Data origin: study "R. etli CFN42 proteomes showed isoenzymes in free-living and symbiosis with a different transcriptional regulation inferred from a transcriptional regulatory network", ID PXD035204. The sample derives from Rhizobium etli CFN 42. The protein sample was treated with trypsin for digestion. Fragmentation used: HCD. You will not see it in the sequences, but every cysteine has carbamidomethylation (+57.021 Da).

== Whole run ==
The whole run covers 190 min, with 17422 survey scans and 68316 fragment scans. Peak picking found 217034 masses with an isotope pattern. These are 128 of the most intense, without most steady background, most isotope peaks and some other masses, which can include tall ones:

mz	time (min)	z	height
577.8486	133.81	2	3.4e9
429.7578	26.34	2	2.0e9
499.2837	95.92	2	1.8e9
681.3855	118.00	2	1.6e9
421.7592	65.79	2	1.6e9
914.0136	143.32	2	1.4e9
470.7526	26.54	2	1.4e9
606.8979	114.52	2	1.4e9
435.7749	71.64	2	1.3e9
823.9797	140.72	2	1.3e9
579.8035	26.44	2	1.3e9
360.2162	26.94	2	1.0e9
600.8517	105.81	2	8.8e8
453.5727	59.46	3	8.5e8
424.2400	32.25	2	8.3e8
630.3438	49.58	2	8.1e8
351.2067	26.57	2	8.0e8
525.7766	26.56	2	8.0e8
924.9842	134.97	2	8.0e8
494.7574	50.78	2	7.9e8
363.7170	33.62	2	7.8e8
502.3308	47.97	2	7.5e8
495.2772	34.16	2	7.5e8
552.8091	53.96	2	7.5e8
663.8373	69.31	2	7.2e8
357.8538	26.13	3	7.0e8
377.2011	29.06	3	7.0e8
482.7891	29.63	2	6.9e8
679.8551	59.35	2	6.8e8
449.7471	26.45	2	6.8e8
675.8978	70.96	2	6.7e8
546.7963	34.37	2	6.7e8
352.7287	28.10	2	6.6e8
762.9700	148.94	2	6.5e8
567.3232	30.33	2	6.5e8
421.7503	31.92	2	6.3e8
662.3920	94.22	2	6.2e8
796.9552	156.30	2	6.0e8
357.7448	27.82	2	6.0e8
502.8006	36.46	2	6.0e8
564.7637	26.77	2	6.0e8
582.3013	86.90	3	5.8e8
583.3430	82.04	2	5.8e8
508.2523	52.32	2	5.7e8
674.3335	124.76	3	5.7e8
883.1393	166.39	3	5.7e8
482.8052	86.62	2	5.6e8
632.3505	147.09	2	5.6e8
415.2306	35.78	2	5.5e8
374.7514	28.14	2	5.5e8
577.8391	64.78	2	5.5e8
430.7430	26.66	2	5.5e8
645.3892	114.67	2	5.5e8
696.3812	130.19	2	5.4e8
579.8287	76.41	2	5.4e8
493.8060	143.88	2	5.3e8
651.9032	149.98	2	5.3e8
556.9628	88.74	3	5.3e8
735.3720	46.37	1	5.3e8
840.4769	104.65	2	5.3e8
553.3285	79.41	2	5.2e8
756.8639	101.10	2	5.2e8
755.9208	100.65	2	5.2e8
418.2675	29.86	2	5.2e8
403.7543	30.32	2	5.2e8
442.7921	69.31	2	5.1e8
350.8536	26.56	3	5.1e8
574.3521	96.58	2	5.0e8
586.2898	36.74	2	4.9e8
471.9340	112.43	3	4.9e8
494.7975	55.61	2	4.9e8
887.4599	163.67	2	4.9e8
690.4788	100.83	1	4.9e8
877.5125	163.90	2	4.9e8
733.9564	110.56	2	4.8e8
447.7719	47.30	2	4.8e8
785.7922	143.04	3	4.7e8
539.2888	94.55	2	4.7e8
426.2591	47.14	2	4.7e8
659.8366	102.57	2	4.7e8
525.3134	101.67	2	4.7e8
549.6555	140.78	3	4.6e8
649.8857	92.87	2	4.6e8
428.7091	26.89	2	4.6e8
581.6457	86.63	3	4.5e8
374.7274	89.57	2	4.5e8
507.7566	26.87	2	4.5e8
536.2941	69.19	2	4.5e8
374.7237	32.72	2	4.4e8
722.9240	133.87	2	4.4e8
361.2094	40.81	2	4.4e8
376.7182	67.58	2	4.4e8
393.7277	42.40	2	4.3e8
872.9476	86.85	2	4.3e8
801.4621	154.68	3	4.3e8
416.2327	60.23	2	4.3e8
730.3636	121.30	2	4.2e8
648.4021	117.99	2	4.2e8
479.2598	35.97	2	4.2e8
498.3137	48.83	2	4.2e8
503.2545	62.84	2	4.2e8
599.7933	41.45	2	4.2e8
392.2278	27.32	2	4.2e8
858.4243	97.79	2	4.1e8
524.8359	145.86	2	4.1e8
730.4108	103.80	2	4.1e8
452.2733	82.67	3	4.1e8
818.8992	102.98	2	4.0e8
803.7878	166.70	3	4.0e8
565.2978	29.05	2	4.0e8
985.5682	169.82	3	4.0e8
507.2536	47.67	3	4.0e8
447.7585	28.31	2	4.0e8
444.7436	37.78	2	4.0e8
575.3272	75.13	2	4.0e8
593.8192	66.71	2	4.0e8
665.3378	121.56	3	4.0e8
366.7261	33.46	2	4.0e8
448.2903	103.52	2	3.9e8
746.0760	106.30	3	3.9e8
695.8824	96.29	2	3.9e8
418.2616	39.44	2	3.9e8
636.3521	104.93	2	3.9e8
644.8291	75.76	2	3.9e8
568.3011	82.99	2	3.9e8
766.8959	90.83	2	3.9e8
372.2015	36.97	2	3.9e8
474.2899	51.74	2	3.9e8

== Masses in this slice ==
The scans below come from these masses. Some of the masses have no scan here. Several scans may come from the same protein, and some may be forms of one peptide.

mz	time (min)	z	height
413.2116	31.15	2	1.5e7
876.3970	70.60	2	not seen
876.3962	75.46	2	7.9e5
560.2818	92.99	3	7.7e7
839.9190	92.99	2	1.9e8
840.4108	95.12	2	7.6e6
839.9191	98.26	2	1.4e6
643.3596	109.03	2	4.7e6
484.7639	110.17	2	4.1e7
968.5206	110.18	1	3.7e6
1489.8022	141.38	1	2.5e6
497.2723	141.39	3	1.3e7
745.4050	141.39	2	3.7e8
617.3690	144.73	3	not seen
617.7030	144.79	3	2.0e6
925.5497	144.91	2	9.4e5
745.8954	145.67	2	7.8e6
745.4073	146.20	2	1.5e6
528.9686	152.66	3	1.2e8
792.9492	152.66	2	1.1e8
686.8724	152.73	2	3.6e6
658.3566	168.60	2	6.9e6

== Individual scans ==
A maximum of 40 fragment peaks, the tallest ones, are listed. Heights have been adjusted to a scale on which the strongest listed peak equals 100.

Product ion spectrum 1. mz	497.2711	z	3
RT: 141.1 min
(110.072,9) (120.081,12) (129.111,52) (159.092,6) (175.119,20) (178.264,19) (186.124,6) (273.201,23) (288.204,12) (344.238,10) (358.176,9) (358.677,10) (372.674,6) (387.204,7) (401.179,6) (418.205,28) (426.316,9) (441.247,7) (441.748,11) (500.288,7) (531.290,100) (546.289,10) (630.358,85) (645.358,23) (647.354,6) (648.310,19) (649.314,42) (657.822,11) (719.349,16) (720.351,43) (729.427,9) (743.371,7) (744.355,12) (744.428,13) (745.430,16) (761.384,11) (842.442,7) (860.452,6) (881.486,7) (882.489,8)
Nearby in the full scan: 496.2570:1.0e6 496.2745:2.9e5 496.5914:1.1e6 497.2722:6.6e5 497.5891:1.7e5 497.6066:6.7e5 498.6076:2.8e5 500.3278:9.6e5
Marked peaks: 175.119: y_1+, 418.205: y_3+, 531.290: y_4+, 630.358: y_5+, 729.427: y_6+, 761.384: b_7+, 860.452: b_8+, 401.179: y_3-NH3+, 387.204: b_4-H2O+, 500.288: b_5-H2O+, 743.371: b_7-H2O+, 744.355: b_7-NH3+, 842.442: b_8-H2O+, 120.081: Imm-F
Peptide: FGTVLENVVLNER 90%
From: Phosphoenolpyruvate carboxykinase (ATP) (pckA, Q2KE66)

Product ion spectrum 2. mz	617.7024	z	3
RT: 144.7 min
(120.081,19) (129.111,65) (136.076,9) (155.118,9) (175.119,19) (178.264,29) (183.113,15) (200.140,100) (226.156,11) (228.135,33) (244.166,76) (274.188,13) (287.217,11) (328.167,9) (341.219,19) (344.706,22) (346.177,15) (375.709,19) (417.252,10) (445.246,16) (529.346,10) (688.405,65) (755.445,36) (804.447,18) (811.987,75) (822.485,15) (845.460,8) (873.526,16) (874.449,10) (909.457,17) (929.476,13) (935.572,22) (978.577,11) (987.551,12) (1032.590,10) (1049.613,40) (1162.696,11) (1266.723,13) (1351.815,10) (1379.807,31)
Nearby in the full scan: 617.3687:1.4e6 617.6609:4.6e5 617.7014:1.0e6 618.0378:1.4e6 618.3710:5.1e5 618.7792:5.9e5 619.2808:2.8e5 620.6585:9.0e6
Marked peaks: 244.166: y_2+, 688.405: y_6+, 344.706: y_6++, 755.445: y_14++, 811.987: y_15++, 228.135: b_2+, 341.219: b_3+, 978.577: b_9+, 1049.613: b_10+, 1162.696: b_11+, 226.156: y_2-H2O+, 1032.590: b_10-NH3+, 200.140: a_2+, 328.167: int PTF-H2O, 346.177: int PTF, 445.246: int PTFV, 120.081: Imm-F
Peptide: NLLIRPEAAALPTFVPK isolated at M+1 90%
From: Phosphoenolpyruvate carboxykinase (ATP) (pckA, Q2KE66)

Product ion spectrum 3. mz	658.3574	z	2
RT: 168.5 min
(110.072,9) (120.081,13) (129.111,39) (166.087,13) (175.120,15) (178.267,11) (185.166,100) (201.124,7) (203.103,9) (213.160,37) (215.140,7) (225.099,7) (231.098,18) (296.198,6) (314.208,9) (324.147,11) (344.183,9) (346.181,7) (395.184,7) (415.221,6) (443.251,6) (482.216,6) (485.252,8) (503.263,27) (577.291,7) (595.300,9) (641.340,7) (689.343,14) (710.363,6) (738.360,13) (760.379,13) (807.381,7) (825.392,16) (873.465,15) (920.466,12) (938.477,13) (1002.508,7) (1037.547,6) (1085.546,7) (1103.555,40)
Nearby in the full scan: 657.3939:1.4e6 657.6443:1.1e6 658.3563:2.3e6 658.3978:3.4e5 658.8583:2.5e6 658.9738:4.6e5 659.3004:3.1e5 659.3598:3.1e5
Marked peaks: 166.087: y_1+, 503.263: y_4+, 689.343: y_5+, 760.379: y_6+, 873.465: y_7+, 1002.508: y_8+, 1103.555: y_9+, 213.160: b_2+, 314.208: b_3+, 443.251: b_4+, 1037.547: b_9+, 485.252: y_4-H2O+, 1085.546: y_9-H2O+, 296.198: b_3-H2O+, 185.166: a_2+, 201.124: int SL, 203.103: int TE-CO, 215.140: int IT, 225.099: int HS, 231.098: int TE, 324.147: int WH, 344.183: int ITE, 395.184: int AWH, 415.221: int TELA, 482.216: int AWHS, 110.072: Imm-H, 120.081: Imm-F
Peptide: VITELAWHSLF 99%
From: Phosphoenolpyruvate carboxykinase (ATP) (pckA, Q2KE66)

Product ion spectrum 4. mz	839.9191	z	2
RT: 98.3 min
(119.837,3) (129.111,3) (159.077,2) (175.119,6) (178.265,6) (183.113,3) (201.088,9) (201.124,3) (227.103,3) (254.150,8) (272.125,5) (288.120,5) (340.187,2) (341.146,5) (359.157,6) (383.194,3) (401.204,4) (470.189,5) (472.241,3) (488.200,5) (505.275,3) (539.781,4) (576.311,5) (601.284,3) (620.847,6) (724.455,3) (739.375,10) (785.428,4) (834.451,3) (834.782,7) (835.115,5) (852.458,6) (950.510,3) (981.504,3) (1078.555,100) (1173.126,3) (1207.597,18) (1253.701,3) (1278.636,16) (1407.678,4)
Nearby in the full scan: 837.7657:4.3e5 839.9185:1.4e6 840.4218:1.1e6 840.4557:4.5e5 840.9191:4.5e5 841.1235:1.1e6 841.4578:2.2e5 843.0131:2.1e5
Marked peaks: 175.119: y_1+, 505.275: y_4+, 576.311: y_5+, 739.375: y_6+, 852.458: y_7+, 981.504: y_8+, 1078.555: y_9+, 539.781: y_9++, 1207.597: y_10+, 1278.636: y_11+, 1407.678: y_12+, 201.124: b_2+, 401.204: b_4+, 472.241: b_5+, 601.284: b_6+, 834.451: y_7-H2O+, 183.113: b_2-H2O+, 254.150: b_3-H2O+, 383.194: b_4-H2O+, 159.077: int SA, 201.088: int AE, 227.103: int EP, 272.125: int AEA, 288.120: int SAE, 340.187: int PEI, 359.157: int SAEA
Peptide: LSAEAEPEIYATTQR 99%
From: Phosphoenolpyruvate carboxykinase (ATP) (pckA, Q2KE66)

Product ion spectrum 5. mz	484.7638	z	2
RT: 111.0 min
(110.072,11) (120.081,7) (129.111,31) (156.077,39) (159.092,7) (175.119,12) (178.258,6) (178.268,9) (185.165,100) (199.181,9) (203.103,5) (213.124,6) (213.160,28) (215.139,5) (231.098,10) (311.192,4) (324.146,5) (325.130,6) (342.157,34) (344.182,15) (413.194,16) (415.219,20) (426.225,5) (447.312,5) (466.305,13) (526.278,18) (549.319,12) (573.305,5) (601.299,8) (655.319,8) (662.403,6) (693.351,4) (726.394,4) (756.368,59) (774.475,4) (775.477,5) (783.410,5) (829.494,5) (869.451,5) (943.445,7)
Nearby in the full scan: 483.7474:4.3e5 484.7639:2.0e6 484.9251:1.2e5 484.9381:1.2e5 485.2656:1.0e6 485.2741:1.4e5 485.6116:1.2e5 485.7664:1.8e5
Against scan 3, the neutral mass is about 347.19 Da lighter. Shared peaks include scan 3's b_2+. Shifted by that mass: that scan's y_4+ to 156.077 (y_1+ here), y_5+ to 342.157 (y_2+ here), y_6+ to 413.194 (y_3+ here), y_7+ to 526.278 (y_4+ here), y_8+ to 655.319 (y_5+ here).
Marked peaks: 156.077: y_1+, 342.157: y_2+, 413.194: y_3+, 526.278: y_4+, 655.319: y_5+, 756.368: y_6+, 869.451: y_7+, 213.160: b_2+, 324.146: y_2-H2O+, 426.225: y_7-H2O++, 185.165: a_2+, 203.103: int TE-CO, 215.139: int IT, 231.098: int TE, 344.182: int ITE, 415.219: int TELA, 110.072: Imm-H, 159.092: Imm-W
Peptide: VITELAWH 99%
From: Phosphoenolpyruvate carboxykinase (ATP) (pckA, Q2KE66)

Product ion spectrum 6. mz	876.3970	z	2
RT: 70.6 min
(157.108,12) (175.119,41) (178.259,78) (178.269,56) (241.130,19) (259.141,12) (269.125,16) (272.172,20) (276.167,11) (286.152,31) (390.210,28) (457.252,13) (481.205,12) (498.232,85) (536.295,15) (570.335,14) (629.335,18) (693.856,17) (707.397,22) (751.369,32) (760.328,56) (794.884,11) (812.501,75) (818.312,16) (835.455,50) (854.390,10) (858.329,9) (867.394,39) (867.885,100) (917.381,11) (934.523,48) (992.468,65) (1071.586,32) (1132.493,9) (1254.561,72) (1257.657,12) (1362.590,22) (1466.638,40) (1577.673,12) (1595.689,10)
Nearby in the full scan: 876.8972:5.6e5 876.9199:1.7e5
Marked peaks: 175.119: y_1+, 276.167: y_2+, 390.210: y_3+, 992.468: y_9+, 1254.561: y_11+, 1466.638: y_13+, 1595.689: y_14+, 286.152: b_2+, 498.232: b_4+, 760.328: b_6+, 1132.493: b_10+, 1362.590: b_12+, 1577.673: b_14+, 157.108: y_1-H2O+, 259.141: y_2-NH3+, 269.125: b_2-NH3+, 481.205: b_4-NH3+, 858.329: b_7-NH3+, 867.394: precursor-H2O++, 867.885: precursor-NH3++
Peptide: REPDFDDGSLTENTR 99%
From: Phosphoenolpyruvate carboxykinase (ATP) (pckA, Q2KE66)

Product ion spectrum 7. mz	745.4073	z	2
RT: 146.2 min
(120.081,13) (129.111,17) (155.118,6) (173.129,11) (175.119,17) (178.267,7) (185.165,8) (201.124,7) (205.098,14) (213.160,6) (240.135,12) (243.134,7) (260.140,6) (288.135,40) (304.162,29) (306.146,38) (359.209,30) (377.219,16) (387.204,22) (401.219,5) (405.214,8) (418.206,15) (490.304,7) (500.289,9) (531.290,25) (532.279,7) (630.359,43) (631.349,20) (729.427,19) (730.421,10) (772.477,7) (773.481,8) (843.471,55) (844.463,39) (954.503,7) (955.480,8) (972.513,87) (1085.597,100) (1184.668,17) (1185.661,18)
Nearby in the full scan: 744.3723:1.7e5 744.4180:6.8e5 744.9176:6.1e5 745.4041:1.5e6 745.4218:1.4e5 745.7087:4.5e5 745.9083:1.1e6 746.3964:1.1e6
Same neutral mass as scan 1, at another charge, but 5 min later. Shared peaks include that scan's y_1+, y_3+, y_4+, y_5+ and y_6+.
Marked peaks: 175.119: y_1+, 304.162: y_2+, 418.206: y_3+, 531.290: y_4+, 630.359: y_5+, 729.427: y_6+, 843.471: y_7+, 972.513: y_8+, 1085.597: y_9+, 1184.668: y_10+, 205.098: b_2+, 306.146: b_3+, 405.214: b_4+, 954.503: y_8-H2O+, 955.480: y_8-NH3+, 288.135: b_3-H2O+, 387.204: b_4-H2O+, 500.289: b_5-H2O+, 377.219: a_4+, 173.129: int TV-CO, 185.165: int VL-CO, 201.124: int TV, 213.160: int VL, 243.134: int LE, 120.081: Imm-F, 1185.661: y_10+ 13C
Peptide: FGTVLENVVLNER 99%
From: Phosphoenolpyruvate carboxykinase (ATP) (pckA, Q2KE66)

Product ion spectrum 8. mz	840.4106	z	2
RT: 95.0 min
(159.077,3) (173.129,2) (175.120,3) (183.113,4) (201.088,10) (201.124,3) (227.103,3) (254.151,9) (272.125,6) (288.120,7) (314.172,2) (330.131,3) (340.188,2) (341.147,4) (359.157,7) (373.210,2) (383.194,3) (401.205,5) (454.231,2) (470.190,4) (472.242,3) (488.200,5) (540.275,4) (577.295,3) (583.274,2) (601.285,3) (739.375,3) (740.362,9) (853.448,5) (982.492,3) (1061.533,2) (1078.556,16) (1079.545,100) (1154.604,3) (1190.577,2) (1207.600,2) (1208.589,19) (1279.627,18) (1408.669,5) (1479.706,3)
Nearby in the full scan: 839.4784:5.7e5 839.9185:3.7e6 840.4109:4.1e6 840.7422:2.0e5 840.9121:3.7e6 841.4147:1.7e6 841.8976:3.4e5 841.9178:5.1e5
Compared with scan 4, the neutral mass is about 0.98 Da heavier. Shared peaks include scan 4's b_2+, b_4+, b_5+, b_6+ and y_1+. Shifted by that mass: scan 4's y_5+ to 577.295, y_6+ to 740.362, y_7+ to 853.448, y_8+ to 982.492, y_9+ to 1079.545.
Marked peaks: 175.120: y_1+, 577.295: y_5+, 740.362: y_6+, 853.448: y_7+, 982.492: y_8+, 1079.545: y_9+, 540.275: y_9++, 1208.589: y_10+, 1279.627: y_11+, 1408.669: y_12+, 1479.706: y_13+, 201.124: b_2+, 401.205: b_4+, 472.242: b_5+, 601.285: b_6+, 1061.533: y_9-H2O+, 1190.577: y_10-H2O+, 183.113: b_2-H2O+, 254.151: b_3-H2O+, 383.194: b_4-H2O+, 454.231: b_5-H2O+, 583.274: b_6-H2O+, 173.129: a_2+, 373.210: a_4+, 159.077: int SA, 201.088: int AE, 227.103: int EP, 272.125: int AEA, 288.120: int SAE, 330.131: int EAE, 340.188: int PEI, 359.157: int SAEA
Peptide: LSAEAEPEIYATTQ(+0.98)R 95%
From: Phosphoenolpyruvate carboxykinase (ATP) (pckA, Q2KE66)

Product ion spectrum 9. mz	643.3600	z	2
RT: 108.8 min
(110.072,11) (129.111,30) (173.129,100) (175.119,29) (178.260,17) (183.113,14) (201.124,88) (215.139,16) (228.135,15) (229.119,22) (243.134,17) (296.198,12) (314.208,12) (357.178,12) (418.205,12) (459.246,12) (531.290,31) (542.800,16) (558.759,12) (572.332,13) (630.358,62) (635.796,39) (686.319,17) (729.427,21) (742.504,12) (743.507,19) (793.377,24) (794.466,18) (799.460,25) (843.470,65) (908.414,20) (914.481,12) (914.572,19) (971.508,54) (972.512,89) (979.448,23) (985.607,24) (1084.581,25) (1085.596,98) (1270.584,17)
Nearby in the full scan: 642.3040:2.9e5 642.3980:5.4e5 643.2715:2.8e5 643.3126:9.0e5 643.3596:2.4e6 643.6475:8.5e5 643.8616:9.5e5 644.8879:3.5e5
Relative to scan 1, this peptide measures about 204.09 Da lighter. Shared peaks include scan 1's y_1+, y_3+, y_4+, y_5+ and y_6+.
Marked peaks: 175.119: y_1+, 418.205: y_3+, 531.290: y_4+, 630.358: y_5+, 729.427: y_6+, 843.470: y_7+, 972.512: y_8+, 1085.596: y_9+, 201.124: b_2+, 314.208: b_3+, 183.113: b_2-H2O+, 296.198: b_3-H2O+, 173.129: a_2+, 215.139: int LE-CO, 228.135: int LN, 243.134: int LE, 357.178: int LEN
Peptide: TVLENVVLNER 99%
From: Phosphoenolpyruvate carboxykinase (ATP) (pckA, Q2KE66)

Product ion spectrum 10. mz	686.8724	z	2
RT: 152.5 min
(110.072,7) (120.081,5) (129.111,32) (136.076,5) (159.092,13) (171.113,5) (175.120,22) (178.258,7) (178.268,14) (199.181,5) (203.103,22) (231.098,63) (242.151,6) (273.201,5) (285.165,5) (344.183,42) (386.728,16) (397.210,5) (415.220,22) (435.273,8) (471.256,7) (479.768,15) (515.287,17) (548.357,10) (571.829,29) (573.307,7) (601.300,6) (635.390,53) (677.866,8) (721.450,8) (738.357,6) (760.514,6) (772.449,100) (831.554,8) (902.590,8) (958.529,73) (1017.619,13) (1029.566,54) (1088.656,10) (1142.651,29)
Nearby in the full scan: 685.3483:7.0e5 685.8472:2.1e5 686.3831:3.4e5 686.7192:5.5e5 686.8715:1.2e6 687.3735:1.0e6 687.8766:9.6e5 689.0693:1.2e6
Marked peaks: 175.120: y_1+, 435.273: y_3+, 548.357: y_4+, 635.390: y_5+, 772.449: y_6+, 386.728: y_6++, 958.529: y_7+, 479.768: y_7++, 1029.566: y_8+, 515.287: y_8++, 1142.651: y_9+, 571.829: y_9++, 231.098: b_2+, 344.183: b_3+, 415.220: b_4+, 601.300: b_5+, 738.357: b_6+, 471.256: y_7-NH3++, 397.210: b_4-H2O+, 203.103: a_2+, 573.307: a_5+, 677.866: precursor-H2O++, 110.072: Imm-H, 120.081: Imm-F, 159.092: Imm-W
Peptide: TELAWHSLFIR 99%
From: Phosphoenolpyruvate carboxykinase (ATP) (pckA, Q2KE66)

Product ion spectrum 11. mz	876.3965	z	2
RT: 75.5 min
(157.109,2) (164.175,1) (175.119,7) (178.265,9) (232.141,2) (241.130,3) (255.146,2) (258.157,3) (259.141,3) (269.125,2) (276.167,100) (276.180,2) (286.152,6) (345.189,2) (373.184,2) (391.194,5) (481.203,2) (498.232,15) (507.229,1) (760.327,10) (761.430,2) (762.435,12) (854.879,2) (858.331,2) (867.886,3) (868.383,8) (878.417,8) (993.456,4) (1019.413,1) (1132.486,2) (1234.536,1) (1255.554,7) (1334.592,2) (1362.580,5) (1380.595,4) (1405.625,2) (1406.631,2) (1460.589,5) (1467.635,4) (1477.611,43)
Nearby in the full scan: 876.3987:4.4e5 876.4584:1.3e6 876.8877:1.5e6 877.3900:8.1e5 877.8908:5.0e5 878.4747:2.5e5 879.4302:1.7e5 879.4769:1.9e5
The same precursor as scan 6, but 5 min later. Recurring here: scan 6's b_2+, b_4+, b_6+, b_10+, b_12+, y_1+ and y_2+.
Marked peaks: 175.119: y_1+, 276.167: y_2+, 286.152: b_2+, 498.232: b_4+, 760.327: b_6+, 1019.413: b_9+, 1132.486: b_10+, 1362.580: b_12+, 157.109: y_1-H2O+, 259.141: y_2-NH3+, 373.184: y_3-NH3+, 269.125: b_2-NH3+, 481.203: b_4-NH3+, 858.331: b_7-NH3+, 258.157: a_2+, 1334.592: a_12+, 867.886: precursor-NH3++
Peptide: REPDFDDGSLTENTR 99%
From: Phosphoenolpyruvate carboxykinase (ATP) (pckA, Q2KE66)

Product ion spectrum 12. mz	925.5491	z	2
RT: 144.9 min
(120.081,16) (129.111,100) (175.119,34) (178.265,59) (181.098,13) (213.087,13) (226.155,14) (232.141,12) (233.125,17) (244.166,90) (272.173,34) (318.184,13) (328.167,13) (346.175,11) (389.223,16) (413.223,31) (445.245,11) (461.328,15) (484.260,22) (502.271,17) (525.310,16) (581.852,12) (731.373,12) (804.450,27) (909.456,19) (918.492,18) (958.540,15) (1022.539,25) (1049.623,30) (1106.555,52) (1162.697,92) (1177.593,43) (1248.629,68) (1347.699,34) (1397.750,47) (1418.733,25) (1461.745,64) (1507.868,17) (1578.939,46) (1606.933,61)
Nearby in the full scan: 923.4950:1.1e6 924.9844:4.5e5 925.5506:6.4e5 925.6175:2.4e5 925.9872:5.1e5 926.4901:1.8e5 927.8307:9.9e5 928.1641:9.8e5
Marked peaks: 244.166: y_2+, 525.310: b_10++, 1162.697: b_11+, 581.852: b_11++, 1507.868: b_14+, 1606.933: b_15+, 226.155: y_2-H2O+, 1578.939: a_15+, 328.167: int PTF-H2O, 346.175: int PTF, 445.245: int PTFV, 120.081: Imm-F
Peptide: NLLIRPEAAALPTFVPK 90%
From: Phosphoenolpyruvate carboxykinase (ATP) (pckA, Q2KE66)

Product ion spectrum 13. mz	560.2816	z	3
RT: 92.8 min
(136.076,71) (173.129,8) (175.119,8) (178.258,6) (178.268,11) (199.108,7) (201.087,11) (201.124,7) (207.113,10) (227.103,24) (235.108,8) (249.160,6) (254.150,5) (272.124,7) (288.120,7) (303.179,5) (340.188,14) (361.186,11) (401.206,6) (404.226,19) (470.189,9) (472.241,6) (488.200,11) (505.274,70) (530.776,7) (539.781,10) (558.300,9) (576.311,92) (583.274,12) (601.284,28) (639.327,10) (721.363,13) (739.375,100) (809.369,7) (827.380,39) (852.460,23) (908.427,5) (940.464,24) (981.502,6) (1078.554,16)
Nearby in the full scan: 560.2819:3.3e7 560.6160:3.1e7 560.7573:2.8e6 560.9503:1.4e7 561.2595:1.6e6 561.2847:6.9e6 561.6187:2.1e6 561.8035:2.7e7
Same neutral mass as scan 4, at another charge, but 5 min earlier. The peaks in common include that scan's y_1+, y_4+, y_5+, y_6+, y_7+, y_8+, y_9+ and y_9++.
Marked peaks: 175.119: y_1+, 303.179: y_2+, 404.226: y_3+, 505.274: y_4+, 576.311: y_5+, 739.375: y_6+, 852.460: y_7+, 981.502: y_8+, 1078.554: y_9+, 539.781: y_9++, 201.124: b_2+, 401.206: b_4+, 472.241: b_5+, 601.284: b_6+, 827.380: b_8+, 940.464: b_9+, 558.300: y_5-H2O+, 721.363: y_6-H2O+, 361.186: y_6-H2O++, 530.776: y_9-H2O++, 254.150: b_3-H2O+, 583.274: b_6-H2O+, 809.369: b_8-H2O+, 173.129: a_2+, 199.108: int EP-CO, 201.087: int AE, 207.113: int YA-CO, 227.103: int EP, 235.108: int YA, 272.124: int AEA, 288.120: int SAE, 340.188: int PEI, 136.076: Imm-Y
Peptide: LSAEAEPEIYATTQR 99%
From: Phosphoenolpyruvate carboxykinase (ATP) (pckA, Q2KE66)

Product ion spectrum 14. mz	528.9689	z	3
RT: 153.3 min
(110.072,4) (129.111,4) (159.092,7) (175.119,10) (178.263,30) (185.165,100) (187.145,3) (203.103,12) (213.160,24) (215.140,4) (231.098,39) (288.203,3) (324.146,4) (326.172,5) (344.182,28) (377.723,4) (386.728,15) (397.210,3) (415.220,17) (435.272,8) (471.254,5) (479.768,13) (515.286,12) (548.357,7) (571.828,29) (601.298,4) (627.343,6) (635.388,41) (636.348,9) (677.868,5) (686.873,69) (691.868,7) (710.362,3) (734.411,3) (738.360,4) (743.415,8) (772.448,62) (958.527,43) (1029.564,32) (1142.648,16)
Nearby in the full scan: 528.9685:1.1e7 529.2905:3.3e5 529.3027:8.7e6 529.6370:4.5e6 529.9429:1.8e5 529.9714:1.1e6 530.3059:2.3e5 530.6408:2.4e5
Compared with scan 10, the neutral mass is about 212.15 Da heavier. The peaks in common include that scan's y_6+, y_6++, y_7+, y_7++, y_8+, y_8++, y_9+ and y_9++.
Marked peaks: 175.119: y_1+, 288.203: y_2+, 435.272: y_3+, 548.357: y_4+, 635.388: y_5+, 772.448: y_6+, 386.728: y_6++, 958.527: y_7+, 479.768: y_7++, 1029.564: y_8+, 515.286: y_8++, 1142.648: y_9+, 571.828: y_9++, 636.348: y_10++, 686.873: y_11++, 743.415: y_12++, 213.160: b_2+, 377.723: y_6-H2O++, 471.254: y_7-NH3++, 627.343: y_10-H2O++, 677.868: y_11-H2O++, 734.411: y_12-H2O++, 185.165: a_2+, 187.145: int IT-CO, 203.103: int TE-CO, 215.140: int IT, 231.098: int TE, 324.146: int WH, 326.172: int ITE-H2O, 344.182: int ITE, 415.220: int TELA, 110.072: Imm-H, 159.092: Imm-W
Peptide: VITELAWHSLFIR 99%
From: Phosphoenolpyruvate carboxykinase (ATP) (pckA, Q2KE66)

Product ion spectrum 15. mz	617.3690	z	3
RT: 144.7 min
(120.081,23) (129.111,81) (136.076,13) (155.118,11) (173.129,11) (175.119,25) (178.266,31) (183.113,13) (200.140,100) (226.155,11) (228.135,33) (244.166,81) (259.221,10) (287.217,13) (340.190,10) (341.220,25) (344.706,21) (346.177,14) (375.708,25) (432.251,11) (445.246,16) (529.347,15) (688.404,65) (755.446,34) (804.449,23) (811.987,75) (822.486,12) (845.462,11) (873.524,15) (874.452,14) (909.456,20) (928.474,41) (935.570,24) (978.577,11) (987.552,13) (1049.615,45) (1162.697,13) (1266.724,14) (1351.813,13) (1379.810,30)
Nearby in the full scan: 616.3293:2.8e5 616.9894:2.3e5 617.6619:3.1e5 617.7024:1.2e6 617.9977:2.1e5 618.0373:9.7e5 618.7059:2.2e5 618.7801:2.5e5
Marked peaks: 244.166: y_2+, 688.404: y_6+, 344.706: y_6++, 755.446: y_14++, 811.987: y_15++, 228.135: b_2+, 341.220: b_3+, 978.577: b_9+, 1049.615: b_10+, 1162.697: b_11+, 226.155: y_2-H2O+, 200.140: a_2+, 346.177: int PTF, 445.246: int PTFV, 120.081: Imm-F
Peptide: NLLIRPEAAALPTFVPK 90%
From: Phosphoenolpyruvate carboxykinase (ATP) (pckA, Q2KE66)

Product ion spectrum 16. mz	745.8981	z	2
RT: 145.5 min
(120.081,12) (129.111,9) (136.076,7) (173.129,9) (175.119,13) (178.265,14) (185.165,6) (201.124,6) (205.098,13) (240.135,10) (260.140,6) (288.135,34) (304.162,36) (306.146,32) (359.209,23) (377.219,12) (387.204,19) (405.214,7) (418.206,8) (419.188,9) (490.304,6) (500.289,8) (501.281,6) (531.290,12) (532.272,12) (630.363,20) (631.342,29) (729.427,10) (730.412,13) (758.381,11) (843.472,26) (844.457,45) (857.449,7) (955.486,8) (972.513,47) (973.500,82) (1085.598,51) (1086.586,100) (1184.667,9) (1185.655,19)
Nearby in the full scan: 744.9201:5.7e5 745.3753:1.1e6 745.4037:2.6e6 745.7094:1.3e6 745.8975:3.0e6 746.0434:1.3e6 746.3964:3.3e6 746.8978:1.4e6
Relative to scan 7, the neutral mass is about 0.98 Da heavier. Shared peaks include scan 7's b_2+, b_3+, b_4+, y_1+ and y_2+. Shifted by that mass: that scan's y_3+ to 419.188, y_4+ to 532.272, y_5+ to 631.342, y_6+ to 730.412, y_7+ to 844.457.
Marked peaks: 175.119: y_1+, 304.162: y_2+, 419.188: y_3+, 532.272: y_4+, 631.342: y_5+, 730.412: y_6+, 844.457: y_7+, 973.500: y_8+, 1086.586: y_9+, 1185.655: y_10+, 205.098: b_2+, 306.146: b_3+, 405.214: b_4+, 955.486: y_8-H2O+, 288.135: b_3-H2O+, 387.204: b_4-H2O+, 500.289: b_5-H2O+, 377.219: a_4+, 173.129: int TV-CO, 201.124: int TV, 120.081: Imm-F
Peptide: FGTVLENVVLN(+0.98)ER 95%
From: Phosphoenolpyruvate carboxykinase (ATP) (pckA, Q2KE66)

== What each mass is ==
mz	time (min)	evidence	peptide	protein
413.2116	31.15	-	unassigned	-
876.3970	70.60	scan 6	REPDFDDGSLTENTR	pckA
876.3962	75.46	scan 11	REPDFDDGSLTENTR	pckA
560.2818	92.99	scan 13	LSAEAEPEIYATTQR	pckA
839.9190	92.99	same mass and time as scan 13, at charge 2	LSAEAEPEIYATTQR	pckA
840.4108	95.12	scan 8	LSAEAEPEIYATTQ(+0.98)R	pckA
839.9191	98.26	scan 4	LSAEAEPEIYATTQR	pckA
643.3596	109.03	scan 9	TVLENVVLNER	pckA
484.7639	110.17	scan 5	VITELAWH	pckA
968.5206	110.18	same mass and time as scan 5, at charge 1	VITELAWH	pckA
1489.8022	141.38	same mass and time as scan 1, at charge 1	FGTVLENVVLNER	pckA
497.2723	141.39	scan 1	FGTVLENVVLNER	pckA
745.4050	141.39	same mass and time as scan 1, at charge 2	FGTVLENVVLNER	pckA
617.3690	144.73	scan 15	NLLIRPEAAALPTFVPK	pckA
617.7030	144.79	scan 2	NLLIRPEAAALPTFVPK isolated at M+1	pckA
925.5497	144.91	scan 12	NLLIRPEAAALPTFVPK	pckA
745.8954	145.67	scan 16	FGTVLENVVLN(+0.98)ER	pckA
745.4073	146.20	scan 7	FGTVLENVVLNER	pckA
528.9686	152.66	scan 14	VITELAWHSLFIR	pckA
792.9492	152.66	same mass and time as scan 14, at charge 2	VITELAWHSLFIR	pckA
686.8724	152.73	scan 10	TELAWHSLFIR	pckA
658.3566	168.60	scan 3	VITELAWHSLF	pckA

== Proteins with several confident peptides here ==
- Scans 1, 2, 3, 4, 5, 6, 7, 8, 9, 10, 11, 12, 13, 14, 15 and 16: 9 peptides of Phosphoenolpyruvate carboxykinase (ATP) (pckA, Q2KE66). These scans cover residues 126-155 and 280-322 of its 536 residues.